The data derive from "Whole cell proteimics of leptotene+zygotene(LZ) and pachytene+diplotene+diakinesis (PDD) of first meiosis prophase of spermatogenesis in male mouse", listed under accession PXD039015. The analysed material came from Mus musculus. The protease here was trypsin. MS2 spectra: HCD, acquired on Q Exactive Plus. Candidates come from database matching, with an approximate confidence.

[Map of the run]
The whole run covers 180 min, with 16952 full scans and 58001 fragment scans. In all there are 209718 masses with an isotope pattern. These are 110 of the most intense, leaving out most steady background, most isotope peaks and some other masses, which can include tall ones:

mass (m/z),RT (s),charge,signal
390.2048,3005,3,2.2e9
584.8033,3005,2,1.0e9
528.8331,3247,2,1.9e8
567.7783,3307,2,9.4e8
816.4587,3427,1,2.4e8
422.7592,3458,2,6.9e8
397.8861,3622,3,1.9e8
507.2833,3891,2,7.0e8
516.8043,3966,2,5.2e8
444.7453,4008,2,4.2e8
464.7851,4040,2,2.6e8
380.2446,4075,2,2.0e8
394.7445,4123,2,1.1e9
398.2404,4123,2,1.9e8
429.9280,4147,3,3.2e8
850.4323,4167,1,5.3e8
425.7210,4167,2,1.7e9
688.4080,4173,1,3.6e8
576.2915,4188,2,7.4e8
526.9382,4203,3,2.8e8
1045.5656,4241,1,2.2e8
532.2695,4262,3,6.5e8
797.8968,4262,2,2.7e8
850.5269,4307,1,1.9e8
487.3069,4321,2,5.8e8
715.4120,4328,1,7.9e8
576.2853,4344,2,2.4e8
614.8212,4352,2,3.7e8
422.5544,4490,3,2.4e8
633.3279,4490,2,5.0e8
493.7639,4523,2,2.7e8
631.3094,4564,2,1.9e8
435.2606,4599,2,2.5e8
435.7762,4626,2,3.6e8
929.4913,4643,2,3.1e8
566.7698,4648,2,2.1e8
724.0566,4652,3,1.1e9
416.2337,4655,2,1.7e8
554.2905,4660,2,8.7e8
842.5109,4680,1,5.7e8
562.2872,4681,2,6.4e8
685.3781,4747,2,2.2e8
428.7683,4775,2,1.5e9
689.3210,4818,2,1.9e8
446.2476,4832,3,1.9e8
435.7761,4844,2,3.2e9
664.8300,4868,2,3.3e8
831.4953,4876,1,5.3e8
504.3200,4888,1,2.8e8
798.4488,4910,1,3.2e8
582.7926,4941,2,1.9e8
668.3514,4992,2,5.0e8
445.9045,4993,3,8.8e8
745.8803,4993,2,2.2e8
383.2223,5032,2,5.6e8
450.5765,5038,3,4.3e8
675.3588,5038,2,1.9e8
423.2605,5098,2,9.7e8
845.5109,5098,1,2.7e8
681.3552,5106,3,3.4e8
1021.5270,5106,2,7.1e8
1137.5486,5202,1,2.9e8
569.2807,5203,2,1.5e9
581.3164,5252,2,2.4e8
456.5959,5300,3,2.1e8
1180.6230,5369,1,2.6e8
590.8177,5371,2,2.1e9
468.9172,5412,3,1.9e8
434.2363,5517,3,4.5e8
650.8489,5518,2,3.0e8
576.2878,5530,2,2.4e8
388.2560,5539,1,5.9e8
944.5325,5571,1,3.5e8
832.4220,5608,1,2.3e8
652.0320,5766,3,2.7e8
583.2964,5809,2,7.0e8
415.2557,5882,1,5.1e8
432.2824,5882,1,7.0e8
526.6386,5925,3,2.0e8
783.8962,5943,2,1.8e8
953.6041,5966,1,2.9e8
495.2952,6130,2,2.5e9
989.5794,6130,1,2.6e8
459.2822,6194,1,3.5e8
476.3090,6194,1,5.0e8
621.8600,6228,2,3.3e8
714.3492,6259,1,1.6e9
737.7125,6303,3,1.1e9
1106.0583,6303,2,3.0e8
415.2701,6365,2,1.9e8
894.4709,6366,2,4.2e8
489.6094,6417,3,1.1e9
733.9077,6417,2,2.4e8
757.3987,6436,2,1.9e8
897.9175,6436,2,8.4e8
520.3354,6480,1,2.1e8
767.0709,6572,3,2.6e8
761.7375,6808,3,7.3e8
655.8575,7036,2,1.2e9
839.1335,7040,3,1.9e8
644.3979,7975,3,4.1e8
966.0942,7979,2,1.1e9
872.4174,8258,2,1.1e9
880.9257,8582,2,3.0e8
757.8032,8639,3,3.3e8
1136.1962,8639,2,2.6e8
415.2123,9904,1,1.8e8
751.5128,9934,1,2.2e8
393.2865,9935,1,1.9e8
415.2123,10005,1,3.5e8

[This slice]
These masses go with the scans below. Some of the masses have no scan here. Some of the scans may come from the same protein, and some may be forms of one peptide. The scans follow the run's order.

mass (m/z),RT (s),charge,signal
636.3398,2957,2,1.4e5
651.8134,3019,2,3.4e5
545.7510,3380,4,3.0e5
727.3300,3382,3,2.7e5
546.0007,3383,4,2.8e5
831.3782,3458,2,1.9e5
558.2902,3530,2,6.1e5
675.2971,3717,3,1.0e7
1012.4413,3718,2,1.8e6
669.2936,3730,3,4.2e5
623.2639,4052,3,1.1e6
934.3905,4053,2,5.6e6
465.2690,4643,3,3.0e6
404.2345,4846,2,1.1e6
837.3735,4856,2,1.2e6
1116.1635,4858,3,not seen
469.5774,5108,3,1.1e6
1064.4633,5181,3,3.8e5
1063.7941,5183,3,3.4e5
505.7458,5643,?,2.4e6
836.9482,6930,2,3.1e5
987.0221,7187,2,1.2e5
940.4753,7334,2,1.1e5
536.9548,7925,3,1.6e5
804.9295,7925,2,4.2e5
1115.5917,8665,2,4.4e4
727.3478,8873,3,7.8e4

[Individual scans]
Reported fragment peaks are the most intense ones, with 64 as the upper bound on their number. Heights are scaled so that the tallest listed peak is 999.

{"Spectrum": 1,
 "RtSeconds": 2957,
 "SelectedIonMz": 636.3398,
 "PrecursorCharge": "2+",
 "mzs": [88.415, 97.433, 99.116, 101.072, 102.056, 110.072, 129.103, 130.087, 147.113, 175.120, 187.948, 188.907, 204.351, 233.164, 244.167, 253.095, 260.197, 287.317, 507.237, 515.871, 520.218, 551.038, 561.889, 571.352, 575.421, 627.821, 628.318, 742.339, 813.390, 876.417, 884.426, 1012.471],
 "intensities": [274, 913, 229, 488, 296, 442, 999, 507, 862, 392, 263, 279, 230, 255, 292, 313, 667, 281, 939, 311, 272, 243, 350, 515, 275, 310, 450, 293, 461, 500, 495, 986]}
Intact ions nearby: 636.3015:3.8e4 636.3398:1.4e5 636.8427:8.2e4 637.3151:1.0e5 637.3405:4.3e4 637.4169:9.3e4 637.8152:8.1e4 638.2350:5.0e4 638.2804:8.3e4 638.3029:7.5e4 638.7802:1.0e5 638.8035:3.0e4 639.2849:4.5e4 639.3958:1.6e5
Likeliest peptide: RQQEEAAAQLK (confidence 99%)
From: Regulator of nonsense transcripts 2 (Upf2, A2AT37)
Interpreted peaks: 147.113: y1, 260.197: y2, 742.339: b6, 813.390: b7, 884.426: b8, 1012.471: b9, 129.103: y1-H2O, 130.087: y1-NH3, 627.821: prec-NH3^2, 101.072: Q immonium, 102.056: E immonium, 628.318: prec-NH3^2 M+1

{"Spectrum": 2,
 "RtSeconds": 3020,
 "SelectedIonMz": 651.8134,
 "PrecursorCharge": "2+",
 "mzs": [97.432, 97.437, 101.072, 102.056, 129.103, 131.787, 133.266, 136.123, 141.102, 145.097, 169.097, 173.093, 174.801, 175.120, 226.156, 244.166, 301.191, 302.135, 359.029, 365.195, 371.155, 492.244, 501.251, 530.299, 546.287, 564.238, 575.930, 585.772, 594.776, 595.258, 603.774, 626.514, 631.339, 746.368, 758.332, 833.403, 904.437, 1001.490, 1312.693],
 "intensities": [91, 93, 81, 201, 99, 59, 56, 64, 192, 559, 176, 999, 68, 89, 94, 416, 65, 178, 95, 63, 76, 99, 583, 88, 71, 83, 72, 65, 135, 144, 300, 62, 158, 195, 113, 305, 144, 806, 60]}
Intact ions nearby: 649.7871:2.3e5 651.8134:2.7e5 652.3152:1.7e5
Likeliest peptide: TAEPASDTSAQPK (confidence 99%)
From: Zinc finger CCCH domain-containing protein 4 (Zc3h4, Q6ZPZ3)
Interpreted peaks: 244.166: y2, 530.299: y5, 631.339: y6, 746.368: y7, 833.403: y8, 904.437: y9, 1001.490: y10, 501.251: y10^2, 173.093: b2, 302.135: b3, 129.103: y1-H2O, 226.156: y2-H2O, 492.244: y10-H2O^2, 145.097: a2, 141.102: internal PA-CO, 169.097: internal PA, 371.155: internal PASD, 101.072: Q immonium, 102.056: E immonium

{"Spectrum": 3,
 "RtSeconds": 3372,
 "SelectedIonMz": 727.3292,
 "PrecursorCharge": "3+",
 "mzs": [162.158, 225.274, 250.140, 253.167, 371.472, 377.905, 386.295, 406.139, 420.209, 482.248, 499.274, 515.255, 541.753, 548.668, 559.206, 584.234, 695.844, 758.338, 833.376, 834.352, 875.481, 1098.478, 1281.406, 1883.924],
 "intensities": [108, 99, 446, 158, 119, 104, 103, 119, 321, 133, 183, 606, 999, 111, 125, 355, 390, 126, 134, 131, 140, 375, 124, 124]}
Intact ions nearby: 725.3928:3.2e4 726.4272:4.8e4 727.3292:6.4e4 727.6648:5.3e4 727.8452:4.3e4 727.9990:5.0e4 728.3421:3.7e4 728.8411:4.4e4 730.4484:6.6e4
Likeliest peptide: RRADPQDGADPQDGADPQDR (confidence 90%)
From: Germ cell nuclear acidic protein (Gcna, A0A1D9BZF0)
Interpreted peaks: 515.255: y4, 758.338: y7, 1098.478: y10, 499.274: b4, 250.140: b4^2, 420.209: b7^2, 541.753: b10^2, 833.376: b16^2, 482.248: b4-NH3, 584.234: internal PQDGAD

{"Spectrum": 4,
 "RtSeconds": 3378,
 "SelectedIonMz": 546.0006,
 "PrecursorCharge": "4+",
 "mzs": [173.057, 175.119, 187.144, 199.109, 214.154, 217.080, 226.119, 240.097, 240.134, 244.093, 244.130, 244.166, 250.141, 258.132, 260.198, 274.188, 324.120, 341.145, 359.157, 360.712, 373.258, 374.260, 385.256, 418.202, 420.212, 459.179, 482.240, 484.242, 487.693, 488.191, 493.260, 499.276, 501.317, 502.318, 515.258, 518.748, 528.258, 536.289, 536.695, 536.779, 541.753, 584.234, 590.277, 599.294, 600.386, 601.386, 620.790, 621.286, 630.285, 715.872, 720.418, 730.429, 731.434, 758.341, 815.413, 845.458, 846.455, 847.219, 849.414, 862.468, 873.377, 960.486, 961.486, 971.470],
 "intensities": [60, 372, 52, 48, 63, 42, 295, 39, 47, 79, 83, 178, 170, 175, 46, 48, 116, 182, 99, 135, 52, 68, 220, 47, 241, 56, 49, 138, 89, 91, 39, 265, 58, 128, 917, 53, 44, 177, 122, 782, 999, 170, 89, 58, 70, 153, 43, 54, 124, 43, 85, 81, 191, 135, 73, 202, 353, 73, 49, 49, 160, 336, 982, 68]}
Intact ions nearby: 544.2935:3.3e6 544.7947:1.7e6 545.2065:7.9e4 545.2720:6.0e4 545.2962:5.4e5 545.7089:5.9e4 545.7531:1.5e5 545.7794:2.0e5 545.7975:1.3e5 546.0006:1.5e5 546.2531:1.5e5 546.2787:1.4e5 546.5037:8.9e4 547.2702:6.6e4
Likeliest peptide: RRADPQDGADPQDGADPQDR via the M+1 peak (confidence 99%)
From: Germ cell nuclear acidic protein (Gcna, A0A1D9BZF0)
Interpreted peaks: 175.119: y1, 418.202: y3, 515.258: y4, 258.132: y4^2, 630.285: y5, 758.341: y7, 873.377: y8, 499.276: b4, 250.141: b4^2, 420.212: b7^2, 484.242: b9^2, 541.753: b10^2, 590.277: b11^2, 482.240: b4-NH3, 244.093: internal DGA, 341.145: internal DPQ, 584.234: internal PQDGAD

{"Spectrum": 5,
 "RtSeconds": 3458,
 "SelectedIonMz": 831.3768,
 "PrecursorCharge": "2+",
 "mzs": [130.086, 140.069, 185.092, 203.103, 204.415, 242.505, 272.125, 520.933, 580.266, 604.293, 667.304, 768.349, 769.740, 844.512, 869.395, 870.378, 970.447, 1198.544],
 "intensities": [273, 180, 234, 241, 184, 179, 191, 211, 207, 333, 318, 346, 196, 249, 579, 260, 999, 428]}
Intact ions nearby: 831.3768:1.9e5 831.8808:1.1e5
Likeliest peptide: TTSSSDLTTTSSSSGSR (confidence 90%)
From: DDB1- and CUL4-associated factor 10 (Dcaf10, A2AKB9)
Interpreted peaks: 580.266: y6, 667.304: y7, 768.349: y8, 869.395: y9, 970.447: y10, 1198.544: y12, 203.103: b2, 185.092: b2-H2O, 272.125: b3-H2O

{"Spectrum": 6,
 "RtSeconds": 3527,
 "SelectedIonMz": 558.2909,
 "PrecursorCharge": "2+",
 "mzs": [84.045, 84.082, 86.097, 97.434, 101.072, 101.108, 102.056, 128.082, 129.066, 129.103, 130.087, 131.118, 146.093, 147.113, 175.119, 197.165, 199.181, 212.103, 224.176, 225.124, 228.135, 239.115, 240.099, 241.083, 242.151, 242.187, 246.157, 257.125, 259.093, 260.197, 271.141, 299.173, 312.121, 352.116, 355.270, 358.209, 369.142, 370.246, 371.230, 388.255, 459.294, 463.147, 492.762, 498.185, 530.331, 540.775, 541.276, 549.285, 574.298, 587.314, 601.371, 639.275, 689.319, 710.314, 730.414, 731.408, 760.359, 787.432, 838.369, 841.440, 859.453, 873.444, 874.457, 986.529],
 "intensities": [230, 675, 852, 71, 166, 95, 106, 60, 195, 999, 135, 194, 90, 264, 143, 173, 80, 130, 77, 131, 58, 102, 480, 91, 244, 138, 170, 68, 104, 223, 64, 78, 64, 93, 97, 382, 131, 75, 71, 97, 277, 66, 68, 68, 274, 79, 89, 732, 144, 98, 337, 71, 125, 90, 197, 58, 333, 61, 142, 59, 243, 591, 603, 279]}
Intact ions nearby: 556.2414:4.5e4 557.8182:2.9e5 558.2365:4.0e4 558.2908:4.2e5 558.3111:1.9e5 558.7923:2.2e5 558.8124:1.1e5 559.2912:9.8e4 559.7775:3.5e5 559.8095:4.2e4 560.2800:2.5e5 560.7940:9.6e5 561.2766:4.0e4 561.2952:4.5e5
Likeliest peptide: QQEEAAAQLK (confidence 99%)
From: Regulator of nonsense transcripts 2 (Upf2, A2AT37)
Interpreted peaks: 147.113: y1, 260.197: y2, 388.255: y3, 459.294: y4, 530.331: y5, 601.371: y6, 730.414: y7, 859.453: y8, 257.125: b2, 129.103: y1-H2O, 130.087: y1-NH3, 242.187: y2-H2O, 370.246: y3-H2O, 371.230: y3-NH3, 841.440: y8-H2O, 239.115: b2-H2O, 240.099: b2-NH3, 369.142: b3-NH3, 498.185: b4-NH3, 639.275: b6-H2O, 710.314: b7-H2O, 838.369: b8-H2O, 101.072: a1, 549.285: prec-H2O^2, 271.141: internal AAQ, 84.045: E-H2O immonium, 84.082: K-NH3 immonium, 86.097: L/I immonium, 101.108: K immonium, 102.056: E immonium

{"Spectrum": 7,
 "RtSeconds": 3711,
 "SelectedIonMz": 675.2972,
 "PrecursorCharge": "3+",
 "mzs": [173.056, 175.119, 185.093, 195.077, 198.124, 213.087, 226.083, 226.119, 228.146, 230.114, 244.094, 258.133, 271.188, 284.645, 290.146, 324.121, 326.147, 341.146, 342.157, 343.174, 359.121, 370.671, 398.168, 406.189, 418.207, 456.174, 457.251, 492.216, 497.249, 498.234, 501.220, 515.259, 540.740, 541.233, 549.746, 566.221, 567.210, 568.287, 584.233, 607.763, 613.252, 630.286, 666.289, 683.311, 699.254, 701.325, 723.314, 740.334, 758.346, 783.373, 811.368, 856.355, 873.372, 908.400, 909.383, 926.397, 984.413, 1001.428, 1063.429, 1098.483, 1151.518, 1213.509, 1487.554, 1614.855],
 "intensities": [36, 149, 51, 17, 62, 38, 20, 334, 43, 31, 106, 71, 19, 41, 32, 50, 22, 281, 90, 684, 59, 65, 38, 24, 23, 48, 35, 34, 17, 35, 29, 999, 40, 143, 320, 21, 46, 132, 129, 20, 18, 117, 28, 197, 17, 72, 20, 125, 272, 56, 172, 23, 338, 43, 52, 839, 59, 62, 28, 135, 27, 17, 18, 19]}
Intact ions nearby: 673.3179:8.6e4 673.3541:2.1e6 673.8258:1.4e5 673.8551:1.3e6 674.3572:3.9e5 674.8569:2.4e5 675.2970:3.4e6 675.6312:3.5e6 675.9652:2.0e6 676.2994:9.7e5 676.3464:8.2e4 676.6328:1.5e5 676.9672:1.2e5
Relative to scan 3, the neutral mass is about 156.10 Da lighter. Shared peaks include scan 3's y4, y7 and y10. Moved by the same mass, divided by the ion's charge: that scan's b4 to 343.174 (b3 here), b7^2 to 342.157 (b6^2 here).
Likeliest peptide: RADPQDGADPQDGADPQDR (confidence 99%)
From: Germ cell nuclear acidic protein (Gcna, A0A1D9BZF0)
Interpreted peaks: 175.119: y1, 290.146: y2, 418.207: y3, 515.259: y4, 258.133: y4^2, 630.286: y5, 701.325: y6, 758.346: y7, 873.372: y8, 1001.428: y9, 501.220: y9^2, 1098.483: y10, 549.746: y10^2, 1213.509: y11, 228.146: b2, 343.174: b3, 568.287: b5, 284.645: b5^2, 683.311: b6, 342.157: b6^2, 740.334: b7, 370.671: b7^2, 811.368: b8, 406.189: b8^2, 926.397: b9, 1151.518: b11, 497.249: y4-H2O, 498.234: y4-NH3, 984.413: y9-NH3, 492.216: y9-H2O^2, 540.740: y10-H2O^2, 541.233: y10-NH3^2, 326.147: b3-NH3, 666.289: b6-NH3, 723.314: b7-NH3, 783.373: a8, 173.056: internal DG, 185.093: internal DP-CO, 198.124: internal PQ-CO, 213.087: internal DP, 226.119: internal PQ, 244.094: internal QD, 341.146: internal DPQ, 359.121: internal DGAD, 398.168: internal PQDG, 456.174: internal DPQD, 584.233: internal PQDGAD

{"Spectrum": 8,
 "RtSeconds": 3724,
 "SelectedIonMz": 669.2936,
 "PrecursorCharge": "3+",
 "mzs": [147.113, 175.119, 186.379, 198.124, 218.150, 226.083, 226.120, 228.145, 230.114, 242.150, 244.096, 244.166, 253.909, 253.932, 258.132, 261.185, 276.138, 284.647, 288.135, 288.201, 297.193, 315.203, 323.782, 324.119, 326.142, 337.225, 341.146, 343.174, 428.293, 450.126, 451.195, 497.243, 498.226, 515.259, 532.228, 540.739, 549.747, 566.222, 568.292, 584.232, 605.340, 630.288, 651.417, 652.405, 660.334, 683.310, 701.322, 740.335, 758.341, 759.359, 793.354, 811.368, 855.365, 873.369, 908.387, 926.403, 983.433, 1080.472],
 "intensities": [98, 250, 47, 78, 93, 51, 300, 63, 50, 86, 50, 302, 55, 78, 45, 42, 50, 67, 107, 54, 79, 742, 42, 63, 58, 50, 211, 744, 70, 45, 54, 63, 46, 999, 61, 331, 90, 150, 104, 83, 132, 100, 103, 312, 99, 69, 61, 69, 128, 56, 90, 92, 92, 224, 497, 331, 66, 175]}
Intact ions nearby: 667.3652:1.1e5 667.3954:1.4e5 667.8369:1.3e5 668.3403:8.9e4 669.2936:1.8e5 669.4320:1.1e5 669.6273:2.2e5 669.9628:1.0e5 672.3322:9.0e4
Relative to scan 7, this peptide measures about 18.01 Da lighter. Recurring here: scan 7's b8, b9, y1, y4, y4^2, y5, y6 and y7. Moved by the same mass, divided by the ion's charge: scan 7's y8 to 855.365, y9 to 983.433, y10 to 1080.472, y10^2 to 540.739.
Likeliest peptide: RADPQDGADPQD[-18.0106]GADPQDR (confidence 55%); else RADPQDGAD[-18.0106]PQDGADPQDR (confidence 25%)
The doubt is over which residue is modified.
From: Germ cell nuclear acidic protein (Gcna, A0A1D9BZF0), if the peptide is right
Interpreted peaks for the leading candidate: 175.119: y1, 515.259: y4, 258.132: y4^2, 630.288: y5, 701.322: y6, 758.341: y7, 855.365: y8, 983.433: y9, 1080.472: y10, 540.739: y10^2, 228.145: b2, 343.174: b3, 568.292: b5, 284.647: b5^2, 683.310: b6, 740.335: b7, 811.368: b8, 926.403: b9, 497.243: y4-H2O, 498.226: y4-NH3, 532.228: y10-NH3^2, 326.142: b3-NH3, 793.354: b8-H2O, 908.387: b9-H2O, 198.124: internal PQ-CO, 226.083: internal QD[-18.0106], 226.120: internal PQ, 341.146: internal DPQ, 451.195: internal PQD[-18.0106]GA, 566.222: internal PQD[-18.0106]GAD, 584.232: internal PQDGAD

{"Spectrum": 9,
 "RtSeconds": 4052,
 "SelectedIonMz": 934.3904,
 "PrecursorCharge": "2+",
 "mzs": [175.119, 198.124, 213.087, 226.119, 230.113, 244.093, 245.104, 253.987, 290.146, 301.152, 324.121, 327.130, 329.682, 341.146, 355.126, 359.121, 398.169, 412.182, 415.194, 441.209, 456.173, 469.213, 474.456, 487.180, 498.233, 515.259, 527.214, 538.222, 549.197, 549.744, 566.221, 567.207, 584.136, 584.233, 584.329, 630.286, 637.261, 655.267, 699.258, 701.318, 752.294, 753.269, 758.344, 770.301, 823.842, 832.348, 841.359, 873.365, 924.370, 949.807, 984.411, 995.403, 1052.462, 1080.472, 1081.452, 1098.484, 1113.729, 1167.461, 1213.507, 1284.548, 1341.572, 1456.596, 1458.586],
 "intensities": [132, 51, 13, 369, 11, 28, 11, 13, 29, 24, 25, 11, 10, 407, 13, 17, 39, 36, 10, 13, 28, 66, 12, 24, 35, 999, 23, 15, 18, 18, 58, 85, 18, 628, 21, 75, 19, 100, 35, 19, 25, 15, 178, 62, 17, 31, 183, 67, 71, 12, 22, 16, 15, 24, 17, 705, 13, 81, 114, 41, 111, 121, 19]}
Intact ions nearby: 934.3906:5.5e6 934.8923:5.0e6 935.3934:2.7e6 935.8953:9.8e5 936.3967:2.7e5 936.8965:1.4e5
Against scan 7, the neutral mass is about 156.10 Da lighter. The peaks in common include scan 7's y4, y5, y6, y7, y8, y10, y10^2 and y11. Shifted by that mass: scan 7's b5 to 412.182 (b4 here), b6 to 527.214 (b5 here), b7 to 584.233 (b6 here), b8 to 655.267 (b7 here), b9 to 770.301 (b8 here).
Likeliest peptide: ADPQDGADPQDGADPQDR (confidence 99%)
From: Germ cell nuclear acidic protein (Gcna, A0A1D9BZF0)
Interpreted peaks: 175.119: y1, 290.146: y2, 515.259: y4, 630.286: y5, 701.318: y6, 758.344: y7, 873.365: y8, 1098.484: y10, 549.744: y10^2, 1213.507: y11, 1284.548: y12, 1341.572: y13, 1456.596: y14, 841.359: y16^2, 412.182: b4, 527.214: b5, 584.233: b6, 655.267: b7, 770.301: b8, 995.403: b10, 1167.461: b12, 498.233: y4-NH3, 984.411: y9-NH3, 1080.472: y10-H2O, 1081.452: y10-NH3, 832.348: y16-H2O^2, 566.221: b6-H2O, 567.207: b6-NH3, 637.261: b7-H2O, 753.269: b8-NH3, 198.124: internal PQ-CO, 213.087: internal DP, 226.119: internal PQ, 244.093: internal QD, 341.146: internal DPQ, 359.121: internal DGAD, 398.169: internal PQDG, 456.173: internal DPQD

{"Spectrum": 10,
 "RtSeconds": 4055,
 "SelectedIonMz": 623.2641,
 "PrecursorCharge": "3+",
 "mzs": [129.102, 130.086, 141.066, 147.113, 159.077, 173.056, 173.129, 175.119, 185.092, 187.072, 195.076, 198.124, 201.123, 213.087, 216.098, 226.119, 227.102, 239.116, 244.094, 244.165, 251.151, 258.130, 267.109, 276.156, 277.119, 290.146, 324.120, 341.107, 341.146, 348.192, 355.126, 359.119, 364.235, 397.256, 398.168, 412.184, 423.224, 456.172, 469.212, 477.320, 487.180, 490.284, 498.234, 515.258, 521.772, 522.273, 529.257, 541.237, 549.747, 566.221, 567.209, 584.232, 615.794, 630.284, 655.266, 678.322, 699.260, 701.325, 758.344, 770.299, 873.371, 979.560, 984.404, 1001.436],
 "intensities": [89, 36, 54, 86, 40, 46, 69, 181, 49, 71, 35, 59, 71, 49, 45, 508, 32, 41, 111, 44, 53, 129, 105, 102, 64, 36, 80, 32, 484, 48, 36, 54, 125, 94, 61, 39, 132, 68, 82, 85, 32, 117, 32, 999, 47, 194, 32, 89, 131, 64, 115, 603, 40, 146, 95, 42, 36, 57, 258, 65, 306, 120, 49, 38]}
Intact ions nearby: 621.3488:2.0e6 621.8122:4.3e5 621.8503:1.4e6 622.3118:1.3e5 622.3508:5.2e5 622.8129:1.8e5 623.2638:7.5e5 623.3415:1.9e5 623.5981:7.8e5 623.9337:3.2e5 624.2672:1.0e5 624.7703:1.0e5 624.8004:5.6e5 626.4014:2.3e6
Same neutral mass as scan 9, in a different charge state and at about the same time. Shared peaks include scan 9's y1, y2, y4, y5, y6, y7, y8 and y10^2.
Likeliest peptide: ADPQDGADPQDGADPQDR (confidence 99%)
From: Germ cell nuclear acidic protein (Gcna, A0A1D9BZF0)
Interpreted peaks: 175.119: y1, 290.146: y2, 515.258: y4, 258.130: y4^2, 630.284: y5, 701.325: y6, 758.344: y7, 873.371: y8, 1001.436: y9, 549.747: y10^2, 187.072: b2, 412.184: b4, 584.232: b6, 655.266: b7, 770.299: b8, 498.234: y4-NH3, 984.404: y9-NH3, 541.237: y10-NH3^2, 566.221: b6-H2O, 567.209: b6-NH3, 159.077: a2, 173.056: internal DG, 185.092: internal DP-CO, 198.124: internal PQ-CO, 213.087: internal DP, 216.098: internal QD-CO, 226.119: internal PQ, 244.094: internal QD, 341.146: internal DPQ, 359.119: internal DGAD, 398.168: internal PQDG, 456.172: internal DPQD

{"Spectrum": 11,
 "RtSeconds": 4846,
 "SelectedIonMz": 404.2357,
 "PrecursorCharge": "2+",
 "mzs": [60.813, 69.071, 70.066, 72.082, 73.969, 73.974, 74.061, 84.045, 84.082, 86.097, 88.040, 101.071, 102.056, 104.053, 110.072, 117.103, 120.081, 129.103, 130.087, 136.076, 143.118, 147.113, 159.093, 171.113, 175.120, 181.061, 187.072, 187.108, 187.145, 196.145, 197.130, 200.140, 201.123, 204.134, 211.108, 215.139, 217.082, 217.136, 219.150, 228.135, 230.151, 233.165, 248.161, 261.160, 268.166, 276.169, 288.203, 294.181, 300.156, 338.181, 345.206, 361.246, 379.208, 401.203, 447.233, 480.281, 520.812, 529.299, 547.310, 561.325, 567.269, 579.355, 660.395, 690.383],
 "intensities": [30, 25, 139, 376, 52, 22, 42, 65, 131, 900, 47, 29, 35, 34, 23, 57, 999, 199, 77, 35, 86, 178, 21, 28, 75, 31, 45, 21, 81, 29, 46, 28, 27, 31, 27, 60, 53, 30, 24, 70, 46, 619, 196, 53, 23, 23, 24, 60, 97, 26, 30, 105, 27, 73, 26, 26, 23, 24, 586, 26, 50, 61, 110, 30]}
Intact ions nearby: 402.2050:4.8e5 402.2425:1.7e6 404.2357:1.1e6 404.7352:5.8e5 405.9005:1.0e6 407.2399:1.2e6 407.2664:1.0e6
Likeliest peptide: FIGELTK (confidence 99%)
From: Regulator of nonsense transcripts 2 (Upf2, A2AT37)
Interpreted peaks: 147.113: y1, 248.161: y2, 361.246: y3, 547.310: y5, 660.395: y6, 261.160: b2, 129.103: y1-H2O, 130.087: y1-NH3, 230.151: y2-H2O, 529.299: y5-H2O, 233.165: a2, 143.118: internal IG-CO, 171.113: internal IG, 187.072: internal GE, 187.145: internal LT-CO, 197.130: internal LT-H2O, 215.139: internal LT, 300.156: internal IGE, 401.203: internal GELT, 74.061: T immonium, 84.045: E-H2O immonium, 84.082: K-NH3 immonium, 86.097: L/I immonium, 102.056: E immonium, 120.081: F immonium

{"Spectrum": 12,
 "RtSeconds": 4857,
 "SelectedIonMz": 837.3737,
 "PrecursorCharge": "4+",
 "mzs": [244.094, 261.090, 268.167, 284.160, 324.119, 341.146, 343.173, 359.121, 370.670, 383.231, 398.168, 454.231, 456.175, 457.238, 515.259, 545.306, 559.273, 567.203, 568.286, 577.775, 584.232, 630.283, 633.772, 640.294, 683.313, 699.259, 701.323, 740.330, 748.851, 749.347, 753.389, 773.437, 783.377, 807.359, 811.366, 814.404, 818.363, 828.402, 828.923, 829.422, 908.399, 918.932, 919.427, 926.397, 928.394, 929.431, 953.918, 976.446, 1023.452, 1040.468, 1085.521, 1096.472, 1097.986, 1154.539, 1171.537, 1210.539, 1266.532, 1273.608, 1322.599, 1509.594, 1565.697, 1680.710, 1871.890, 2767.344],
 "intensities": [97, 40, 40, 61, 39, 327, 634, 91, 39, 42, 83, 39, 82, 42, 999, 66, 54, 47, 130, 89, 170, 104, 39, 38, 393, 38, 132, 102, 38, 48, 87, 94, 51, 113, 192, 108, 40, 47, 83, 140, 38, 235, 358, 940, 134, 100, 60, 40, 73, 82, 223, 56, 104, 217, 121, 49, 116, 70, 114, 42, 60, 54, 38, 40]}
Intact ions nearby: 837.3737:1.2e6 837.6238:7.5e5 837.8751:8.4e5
Likeliest peptide: RADPQDGADPQDGADPQDRADPQDLADPQDR via the M+1 peak (confidence 99%)
From: Germ cell nuclear acidic protein (Gcna, A0A1D9BZF0)
Interpreted peaks: 515.259: y4, 630.283: y5, 701.323: y6, 814.404: y7, 929.431: y8, 1154.539: y10, 577.775: y10^2, 748.851: y13^2, 918.932: y16^2, 976.446: y17^2, 1040.468: y19^2, 1097.986: y20^2, 1210.539: y22^2, 807.359: y22^3, 343.173: b3, 568.286: b5, 683.313: b6, 740.330: b7, 370.670: b7^2, 811.366: b8, 926.397: b9, 1023.452: b10, 1266.532: b12, 633.772: b12^2, 1096.472: b21^2, 1322.599: y12-H2O, 908.399: b9-H2O, 783.377: a8, 244.094: internal QD, 341.146: internal DPQ, 359.121: internal DGAD, 398.168: internal PQDG, 454.231: internal PQDL, 456.175: internal DPQD, 584.232: internal PQDGAD, 640.294: internal PQDLAD, 749.347: y13^2 M+1, 919.427: y16^2 M+1

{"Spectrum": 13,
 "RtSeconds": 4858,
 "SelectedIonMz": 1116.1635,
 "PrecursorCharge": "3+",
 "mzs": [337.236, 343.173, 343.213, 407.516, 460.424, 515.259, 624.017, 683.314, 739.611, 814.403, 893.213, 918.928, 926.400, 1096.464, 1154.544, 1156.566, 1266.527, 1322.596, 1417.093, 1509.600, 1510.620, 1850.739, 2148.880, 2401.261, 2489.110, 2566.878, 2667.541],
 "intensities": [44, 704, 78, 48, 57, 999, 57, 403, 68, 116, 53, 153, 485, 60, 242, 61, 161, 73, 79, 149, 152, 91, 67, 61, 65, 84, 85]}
Likeliest peptide: RADPQDGADPQDGADPQDRADPQDLADPQDR via the M+1 peak (confidence 90%)
From: Germ cell nuclear acidic protein (Gcna, A0A1D9BZF0)
Interpreted peaks: 515.259: y4, 814.403: y7, 1154.544: y10, 918.928: y16^2, 343.173: b3, 683.314: b6, 926.400: b9, 1266.527: b12, 1509.600: b15, 1096.464: b21^2, 1322.596: y12-H2O

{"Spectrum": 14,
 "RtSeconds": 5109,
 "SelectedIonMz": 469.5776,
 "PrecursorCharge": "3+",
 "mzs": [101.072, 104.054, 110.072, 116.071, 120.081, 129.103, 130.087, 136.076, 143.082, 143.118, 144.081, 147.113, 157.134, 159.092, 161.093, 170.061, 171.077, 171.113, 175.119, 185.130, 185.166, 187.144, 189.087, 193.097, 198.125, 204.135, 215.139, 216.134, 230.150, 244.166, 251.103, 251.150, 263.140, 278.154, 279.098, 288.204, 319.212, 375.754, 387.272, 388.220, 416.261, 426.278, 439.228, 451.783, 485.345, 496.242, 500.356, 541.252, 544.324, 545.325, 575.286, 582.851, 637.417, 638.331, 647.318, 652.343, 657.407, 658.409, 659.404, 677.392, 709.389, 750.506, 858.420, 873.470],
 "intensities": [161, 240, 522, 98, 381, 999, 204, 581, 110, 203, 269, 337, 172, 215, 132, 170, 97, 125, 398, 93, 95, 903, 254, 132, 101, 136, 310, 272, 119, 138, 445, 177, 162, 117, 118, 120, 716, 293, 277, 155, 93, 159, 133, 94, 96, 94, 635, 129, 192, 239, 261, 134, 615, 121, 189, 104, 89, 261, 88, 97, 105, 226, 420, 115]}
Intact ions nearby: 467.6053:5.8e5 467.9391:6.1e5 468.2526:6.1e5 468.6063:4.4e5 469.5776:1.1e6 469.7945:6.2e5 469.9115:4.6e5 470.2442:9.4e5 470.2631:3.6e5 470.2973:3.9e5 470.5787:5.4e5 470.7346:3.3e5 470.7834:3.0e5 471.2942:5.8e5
Likeliest peptide: LGYSKPWPEAMK (confidence 99%)
From: Angiotensin-converting enzyme (Ace, P09470)
Interpreted peaks: 147.113: y1, 278.154: y2, 575.286: y5, 858.420: y7, 647.318: y11^2, 171.113: b2, 129.103: y1-H2O, 130.087: y1-NH3, 143.118: a2, 104.054: M immonium, 136.076: Y immonium, 159.092: W immonium

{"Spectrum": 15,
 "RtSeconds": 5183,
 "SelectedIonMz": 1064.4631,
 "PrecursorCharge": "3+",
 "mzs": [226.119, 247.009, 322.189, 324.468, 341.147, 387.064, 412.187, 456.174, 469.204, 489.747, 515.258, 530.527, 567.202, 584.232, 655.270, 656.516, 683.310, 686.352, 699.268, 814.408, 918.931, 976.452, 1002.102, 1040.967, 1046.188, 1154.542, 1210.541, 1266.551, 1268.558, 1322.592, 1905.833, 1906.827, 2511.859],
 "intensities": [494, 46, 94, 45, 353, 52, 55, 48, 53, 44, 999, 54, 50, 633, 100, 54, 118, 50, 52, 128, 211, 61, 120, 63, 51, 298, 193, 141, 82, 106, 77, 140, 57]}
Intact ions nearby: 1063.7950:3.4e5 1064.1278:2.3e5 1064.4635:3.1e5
Likeliest peptide: ADPQDGADPQDGADPQDRADPQDLADPQDR via the M+2 peak (confidence 90%)
From: Germ cell nuclear acidic protein (Gcna, A0A1D9BZF0)
Interpreted peaks: 515.258: y4, 814.408: y7, 1154.542: y10, 918.931: y16^2, 976.452: y17^2, 1210.541: y22^2, 412.187: b4, 584.232: b6, 655.270: b7, 683.310: y6-H2O, 1322.592: y12-H2O, 567.202: b6-NH3, 226.119: internal PQ, 341.147: internal DPQ, 456.174: internal DPQD, 469.204: internal PQDGA

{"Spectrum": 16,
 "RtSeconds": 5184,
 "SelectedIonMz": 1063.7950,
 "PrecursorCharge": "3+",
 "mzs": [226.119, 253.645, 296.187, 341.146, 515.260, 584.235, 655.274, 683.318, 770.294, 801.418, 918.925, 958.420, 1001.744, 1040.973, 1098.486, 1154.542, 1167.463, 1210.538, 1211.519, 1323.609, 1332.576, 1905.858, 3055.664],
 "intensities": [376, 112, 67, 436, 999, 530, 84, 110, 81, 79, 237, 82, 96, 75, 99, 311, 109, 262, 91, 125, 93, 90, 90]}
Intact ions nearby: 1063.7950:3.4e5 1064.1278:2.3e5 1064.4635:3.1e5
Compared with scan 10, this peptide measures about 1321.59 Da heavier. The peaks in common include that scan's b6, b7, b8 and y4. Shifted by that mass, divided by the ion's charge: scan 10's y4^2 to 918.925 (y16^2 here), y10^2 to 1210.538 (y22^2 here).
Likeliest peptide: ADPQDGADPQDGADPQDRADPQDLADPQDR (confidence 60%)
From: Germ cell nuclear acidic protein (Gcna, A0A1D9BZF0), if the peptide is right
Interpreted peaks: 515.260: y4, 1154.542: y10, 918.925: y16^2, 1210.538: y22^2, 584.235: b6, 655.274: b7, 770.294: b8, 1167.463: b12, 683.318: y6-H2O, 226.119: internal PQ, 341.146: internal DPQ

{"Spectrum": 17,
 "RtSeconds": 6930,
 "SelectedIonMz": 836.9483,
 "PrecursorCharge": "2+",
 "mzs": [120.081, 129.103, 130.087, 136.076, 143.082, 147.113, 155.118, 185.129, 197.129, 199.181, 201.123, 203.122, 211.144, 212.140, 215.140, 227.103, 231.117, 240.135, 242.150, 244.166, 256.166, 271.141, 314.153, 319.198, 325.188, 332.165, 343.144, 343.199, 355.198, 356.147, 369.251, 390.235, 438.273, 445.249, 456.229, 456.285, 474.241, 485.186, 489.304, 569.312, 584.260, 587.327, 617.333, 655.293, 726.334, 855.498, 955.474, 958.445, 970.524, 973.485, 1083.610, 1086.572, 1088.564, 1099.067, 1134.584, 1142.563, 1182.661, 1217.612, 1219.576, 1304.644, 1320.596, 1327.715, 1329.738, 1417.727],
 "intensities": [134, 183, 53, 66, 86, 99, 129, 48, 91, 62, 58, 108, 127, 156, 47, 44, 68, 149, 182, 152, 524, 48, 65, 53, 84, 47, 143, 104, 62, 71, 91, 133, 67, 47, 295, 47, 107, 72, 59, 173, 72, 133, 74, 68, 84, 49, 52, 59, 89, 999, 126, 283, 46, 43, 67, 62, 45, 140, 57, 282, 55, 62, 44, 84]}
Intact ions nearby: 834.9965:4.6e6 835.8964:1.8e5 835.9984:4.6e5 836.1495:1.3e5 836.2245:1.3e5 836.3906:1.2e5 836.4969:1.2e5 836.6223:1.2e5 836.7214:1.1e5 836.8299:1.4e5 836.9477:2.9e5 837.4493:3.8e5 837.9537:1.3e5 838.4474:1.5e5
Likeliest peptide: AAILSMLPEEEVAATK (confidence 99%)
From: Tetratricopeptide repeat protein 39B (Ttc39b, Q8BYY4)
Interpreted peaks: 147.113: y1, 319.198: y3, 390.235: y4, 489.304: y5, 973.485: y9, 1086.572: y10, 1217.612: y11, 1304.644: y12, 1417.727: y13, 143.082: b2, 256.166: b3, 369.251: b4, 456.285: b5, 587.327: b6, 129.103: y1-H2O, 130.087: y1-NH3, 955.474: y9-H2O, 438.273: b5-H2O, 569.312: b6-H2O, 185.129: internal AI, 201.123: internal LS, 211.144: internal LP, 227.103: internal PE, 242.150: internal VAA, 314.153: internal LSM-H2O, 332.165: internal LSM, 343.199: internal VAAT, 356.147: internal PEE, 445.249: internal ILSM, 485.186: internal PEEE, 584.260: internal PEEEV, 655.293: internal PEEEVA

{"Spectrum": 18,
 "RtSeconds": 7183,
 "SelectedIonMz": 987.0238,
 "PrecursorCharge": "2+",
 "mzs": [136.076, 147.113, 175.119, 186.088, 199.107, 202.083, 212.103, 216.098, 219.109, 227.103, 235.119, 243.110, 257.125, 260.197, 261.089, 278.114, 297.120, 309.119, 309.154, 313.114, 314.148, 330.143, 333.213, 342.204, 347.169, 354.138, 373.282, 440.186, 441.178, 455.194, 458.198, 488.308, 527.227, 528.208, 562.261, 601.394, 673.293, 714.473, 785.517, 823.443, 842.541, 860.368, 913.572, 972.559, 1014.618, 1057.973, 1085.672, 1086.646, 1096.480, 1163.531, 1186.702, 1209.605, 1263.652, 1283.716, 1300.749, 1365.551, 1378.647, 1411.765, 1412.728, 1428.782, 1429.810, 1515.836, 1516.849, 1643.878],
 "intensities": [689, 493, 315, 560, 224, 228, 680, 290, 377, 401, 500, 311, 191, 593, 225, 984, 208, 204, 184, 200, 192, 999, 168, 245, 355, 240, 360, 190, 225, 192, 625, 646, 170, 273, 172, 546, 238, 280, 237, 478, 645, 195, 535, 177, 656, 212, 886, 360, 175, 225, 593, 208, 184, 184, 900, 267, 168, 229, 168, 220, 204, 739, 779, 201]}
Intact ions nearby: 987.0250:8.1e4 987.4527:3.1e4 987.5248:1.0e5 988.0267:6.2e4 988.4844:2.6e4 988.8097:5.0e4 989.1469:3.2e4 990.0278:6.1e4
Likeliest peptide: SGGQQSQNTATAGAILDILK (confidence 99%)
From: UPF0489 protein C5orf22 homolog (Q8BGC1)
Interpreted peaks: 147.113: y1, 260.197: y2, 373.282: y3, 488.308: y4, 601.394: y5, 714.473: y6, 785.517: y7, 842.541: y8, 913.572: y9, 1014.618: y10, 1085.672: y11, 1186.702: y12, 1300.749: y13, 1428.782: y14, 1515.836: y15, 1643.878: y16, 202.083: b3, 330.143: b4, 458.198: b5, 673.293: b7, 1283.716: y13-NH3, 1411.765: y14-NH3, 313.114: b4-NH3, 440.186: b5-H2O, 441.178: b5-NH3, 527.227: b6-H2O, 528.208: b6-NH3, 186.088: internal GQ, 216.098: internal QS, 243.110: internal QN, 257.125: internal QQ, 314.148: internal GQQ, 342.204: internal ILD, 1516.849: y15 M+1

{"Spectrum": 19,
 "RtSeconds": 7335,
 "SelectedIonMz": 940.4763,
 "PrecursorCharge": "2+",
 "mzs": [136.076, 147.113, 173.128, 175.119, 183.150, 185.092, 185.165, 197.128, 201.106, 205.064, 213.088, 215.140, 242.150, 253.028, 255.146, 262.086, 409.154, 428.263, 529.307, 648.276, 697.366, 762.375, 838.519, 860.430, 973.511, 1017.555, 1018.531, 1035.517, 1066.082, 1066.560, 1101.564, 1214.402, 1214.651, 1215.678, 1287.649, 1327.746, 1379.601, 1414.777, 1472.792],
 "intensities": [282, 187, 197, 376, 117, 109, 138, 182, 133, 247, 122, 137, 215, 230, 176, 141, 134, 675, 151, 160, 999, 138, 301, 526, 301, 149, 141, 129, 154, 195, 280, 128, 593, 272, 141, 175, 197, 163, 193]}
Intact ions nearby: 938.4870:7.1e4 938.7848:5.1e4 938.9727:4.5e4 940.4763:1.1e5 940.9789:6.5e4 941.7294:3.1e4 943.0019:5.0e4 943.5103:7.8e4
Likeliest peptide: M[+15.9949]GGFGSIIQLYPGDGPVR (confidence 99%)
From: tRNA (adenine(58)-N(1))-methyltransferase non-catalytic subunit TRM6 (Trmt6, Q8CE96)
Interpreted peaks: 175.119: y1, 428.263: y4, 697.366: y7, 860.430: y8, 973.511: y9, 1101.564: y10, 1214.651: y11, 1327.746: y12, 1414.777: y13, 205.064: b2, 262.086: b3, 409.154: b4, 648.276: b7-H2O, 197.128: internal PV, 242.150: internal IQ, 136.076: Y immonium

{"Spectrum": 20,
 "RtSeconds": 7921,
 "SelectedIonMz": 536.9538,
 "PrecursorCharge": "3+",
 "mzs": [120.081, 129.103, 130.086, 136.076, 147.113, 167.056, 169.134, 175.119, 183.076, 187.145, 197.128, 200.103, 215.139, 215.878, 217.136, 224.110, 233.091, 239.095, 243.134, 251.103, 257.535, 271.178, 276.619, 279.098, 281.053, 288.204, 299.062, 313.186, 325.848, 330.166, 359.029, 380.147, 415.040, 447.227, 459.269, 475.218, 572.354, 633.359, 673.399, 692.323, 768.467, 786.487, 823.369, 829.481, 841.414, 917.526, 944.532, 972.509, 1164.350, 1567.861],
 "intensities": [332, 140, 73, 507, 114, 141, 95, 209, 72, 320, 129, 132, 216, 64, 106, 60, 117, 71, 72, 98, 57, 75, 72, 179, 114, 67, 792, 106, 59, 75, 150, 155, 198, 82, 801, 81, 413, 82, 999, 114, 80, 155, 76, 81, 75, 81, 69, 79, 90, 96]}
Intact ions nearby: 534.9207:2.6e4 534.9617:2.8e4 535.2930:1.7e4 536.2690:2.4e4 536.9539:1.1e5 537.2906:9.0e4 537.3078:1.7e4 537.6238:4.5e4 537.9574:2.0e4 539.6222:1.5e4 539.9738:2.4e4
Likeliest peptide: YDTLAQMLTLGNIR (confidence 99%)
From: tRNA (adenine(58)-N(1))-methyltransferase non-catalytic subunit TRM6 (Trmt6, Q8CE96)
Interpreted peaks: 175.119: y1, 288.204: y2, 459.269: y4, 572.354: y5, 673.399: y6, 786.487: y7, 917.526: y8, 279.098: b2, 380.147: b3, 692.323: b6, 823.369: b7, 271.178: y2-NH3, 475.218: b4-H2O, 251.103: a2, 187.145: internal TL-CO, 197.128: internal TL-H2O, 200.103: internal AQ, 215.139: internal TL, 313.186: internal LAQ, 330.166: internal DTL, 136.076: Y immonium

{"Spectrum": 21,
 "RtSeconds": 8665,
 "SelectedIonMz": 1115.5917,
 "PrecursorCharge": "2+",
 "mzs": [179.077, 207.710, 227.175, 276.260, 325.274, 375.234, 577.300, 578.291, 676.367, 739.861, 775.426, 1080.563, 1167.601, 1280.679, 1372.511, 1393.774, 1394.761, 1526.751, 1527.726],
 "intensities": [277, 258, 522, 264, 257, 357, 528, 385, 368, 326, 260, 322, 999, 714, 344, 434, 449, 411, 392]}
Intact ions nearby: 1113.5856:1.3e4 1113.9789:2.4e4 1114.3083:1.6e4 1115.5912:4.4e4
Likeliest peptide: LLMSGGGGYLLSGFTVVSDSLR via the M+1 peak (confidence 90%)
From: tRNA (adenine(58)-N(1))-methyltransferase non-catalytic subunit TRM6 (Trmt6, Q8CE96)
Interpreted peaks: 375.234: y3, 577.300: y5, 676.367: y6, 775.426: y7, 1080.563: y10, 1167.601: y11, 1280.679: y12, 1393.774: y13, 227.175: b2

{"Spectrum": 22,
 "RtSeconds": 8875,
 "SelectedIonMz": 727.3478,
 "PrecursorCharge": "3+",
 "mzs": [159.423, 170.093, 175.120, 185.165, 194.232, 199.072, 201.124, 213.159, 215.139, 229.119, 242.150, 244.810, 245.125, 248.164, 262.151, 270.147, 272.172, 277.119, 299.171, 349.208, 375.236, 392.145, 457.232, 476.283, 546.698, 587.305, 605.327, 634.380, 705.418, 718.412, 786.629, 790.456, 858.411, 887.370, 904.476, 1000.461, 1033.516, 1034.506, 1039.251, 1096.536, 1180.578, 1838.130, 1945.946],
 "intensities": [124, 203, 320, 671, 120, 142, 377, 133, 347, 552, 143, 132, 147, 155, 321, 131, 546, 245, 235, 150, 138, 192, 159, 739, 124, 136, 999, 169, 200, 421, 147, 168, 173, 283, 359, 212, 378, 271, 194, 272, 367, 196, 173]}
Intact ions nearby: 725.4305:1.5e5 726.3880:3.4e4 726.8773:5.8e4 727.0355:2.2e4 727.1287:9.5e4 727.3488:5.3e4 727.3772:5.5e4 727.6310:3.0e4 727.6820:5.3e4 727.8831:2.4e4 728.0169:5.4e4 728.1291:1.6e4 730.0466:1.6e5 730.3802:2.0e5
Likeliest peptide: VELDADEDIFEDALETISR (confidence 99%)
From: Tetratricopeptide repeat protein 39B (Ttc39b, Q8BYY4)
Interpreted peaks: 175.120: y1, 262.151: y2, 375.236: y3, 476.283: y4, 605.327: y5, 718.412: y6, 904.476: y8, 1033.516: y9, 1180.578: y10, 229.119: b2, 457.232: b4, 887.370: b8, 1000.461: b9, 245.125: y2-NH3, 201.124: a2, 215.139: internal TI, 277.119: internal FE, 392.145: internal FED

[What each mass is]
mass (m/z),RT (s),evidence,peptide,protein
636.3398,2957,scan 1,RQQEEAAAQLK,Upf2
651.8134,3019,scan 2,TAEPASDTSAQPK,Zc3h4
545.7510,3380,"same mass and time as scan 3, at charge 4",RRADPQDGADPQDGADPQDR,Gcna
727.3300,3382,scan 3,RRADPQDGADPQDGADPQDR,Gcna
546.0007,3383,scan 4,RRADPQDGADPQDGADPQDR via the M+1 peak,Gcna
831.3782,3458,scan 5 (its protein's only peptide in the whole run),TTSSSDLTTTSSSSGSR,Dcaf10 (rests on one peptide)
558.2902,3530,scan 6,QQEEAAAQLK,Upf2
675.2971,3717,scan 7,RADPQDGADPQDGADPQDR,Gcna
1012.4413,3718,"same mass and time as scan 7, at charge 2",RADPQDGADPQDGADPQDR,Gcna
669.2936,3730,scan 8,RADPQDGADPQD[-18.0106]GADPQDR (uncertain),"Gcna, if the peptide is right"
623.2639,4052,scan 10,ADPQDGADPQDGADPQDR,Gcna
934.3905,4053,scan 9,ADPQDGADPQDGADPQDR,Gcna
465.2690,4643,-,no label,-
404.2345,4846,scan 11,FIGELTK,Upf2
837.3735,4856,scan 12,RADPQDGADPQDGADPQDRADPQDLADPQDR via the M+1 peak,Gcna
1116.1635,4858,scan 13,RADPQDGADPQDGADPQDRADPQDLADPQDR via the M+1 peak,Gcna
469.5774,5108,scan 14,LGYSKPWPEAMK,Ace
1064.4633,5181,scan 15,ADPQDGADPQDGADPQDRADPQDLADPQDR via the M+2 peak,Gcna
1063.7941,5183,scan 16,ADPQDGADPQDGADPQDRADPQDLADPQDR (uncertain),"Gcna, if the peptide is right"
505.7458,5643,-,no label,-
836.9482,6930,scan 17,AAILSMLPEEEVAATK,Ttc39b
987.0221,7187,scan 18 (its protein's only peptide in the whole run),SGGQQSQNTATAGAILDILK,UPF0489 protein C5orf22 homolog (Q8BGC1) (rests on one peptide)
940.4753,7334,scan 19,M[+15.9949]GGFGSIIQLYPGDGPVR,Trmt6
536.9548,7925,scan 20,YDTLAQMLTLGNIR,Trmt6
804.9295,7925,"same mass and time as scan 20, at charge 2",YDTLAQMLTLGNIR,Trmt6
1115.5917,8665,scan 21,LLMSGGGGYLLSGFTVVSDSLR via the M+1 peak,Trmt6
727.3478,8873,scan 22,VELDADEDIFEDALETISR,Ttc39b

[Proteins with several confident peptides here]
- Scans 1, 6 and 11: 3 peptides of Regulator of nonsense transcripts 2 (Upf2, A2AT37). These scans cover residues 111-121 and 667-673 of its 1269 residues.
- Scans 3, 4, 7, 9, 10, 12, 13 and 15: 5 peptides of Germ cell nuclear acidic protein (Gcna, A0A1D9BZF0). These scans cover residues 415-446 of its 507 residues. Scans 8 and 16 may belong here too.
- Scans 17 and 22: 2 peptides of Tetratricopeptide repeat protein 39B (Ttc39b, Q8BYY4). These scans cover residues 8-26 and 408-423 of its 617 residues.
- Scans 19, 20 and 21: 3 peptides of tRNA (adenine(58)-N(1))-methyltransferase non-catalytic subunit TRM6 (Trmt6, Q8CE96). These scans cover residues 186-199, 222-239 and 444-465 of its 497 residues.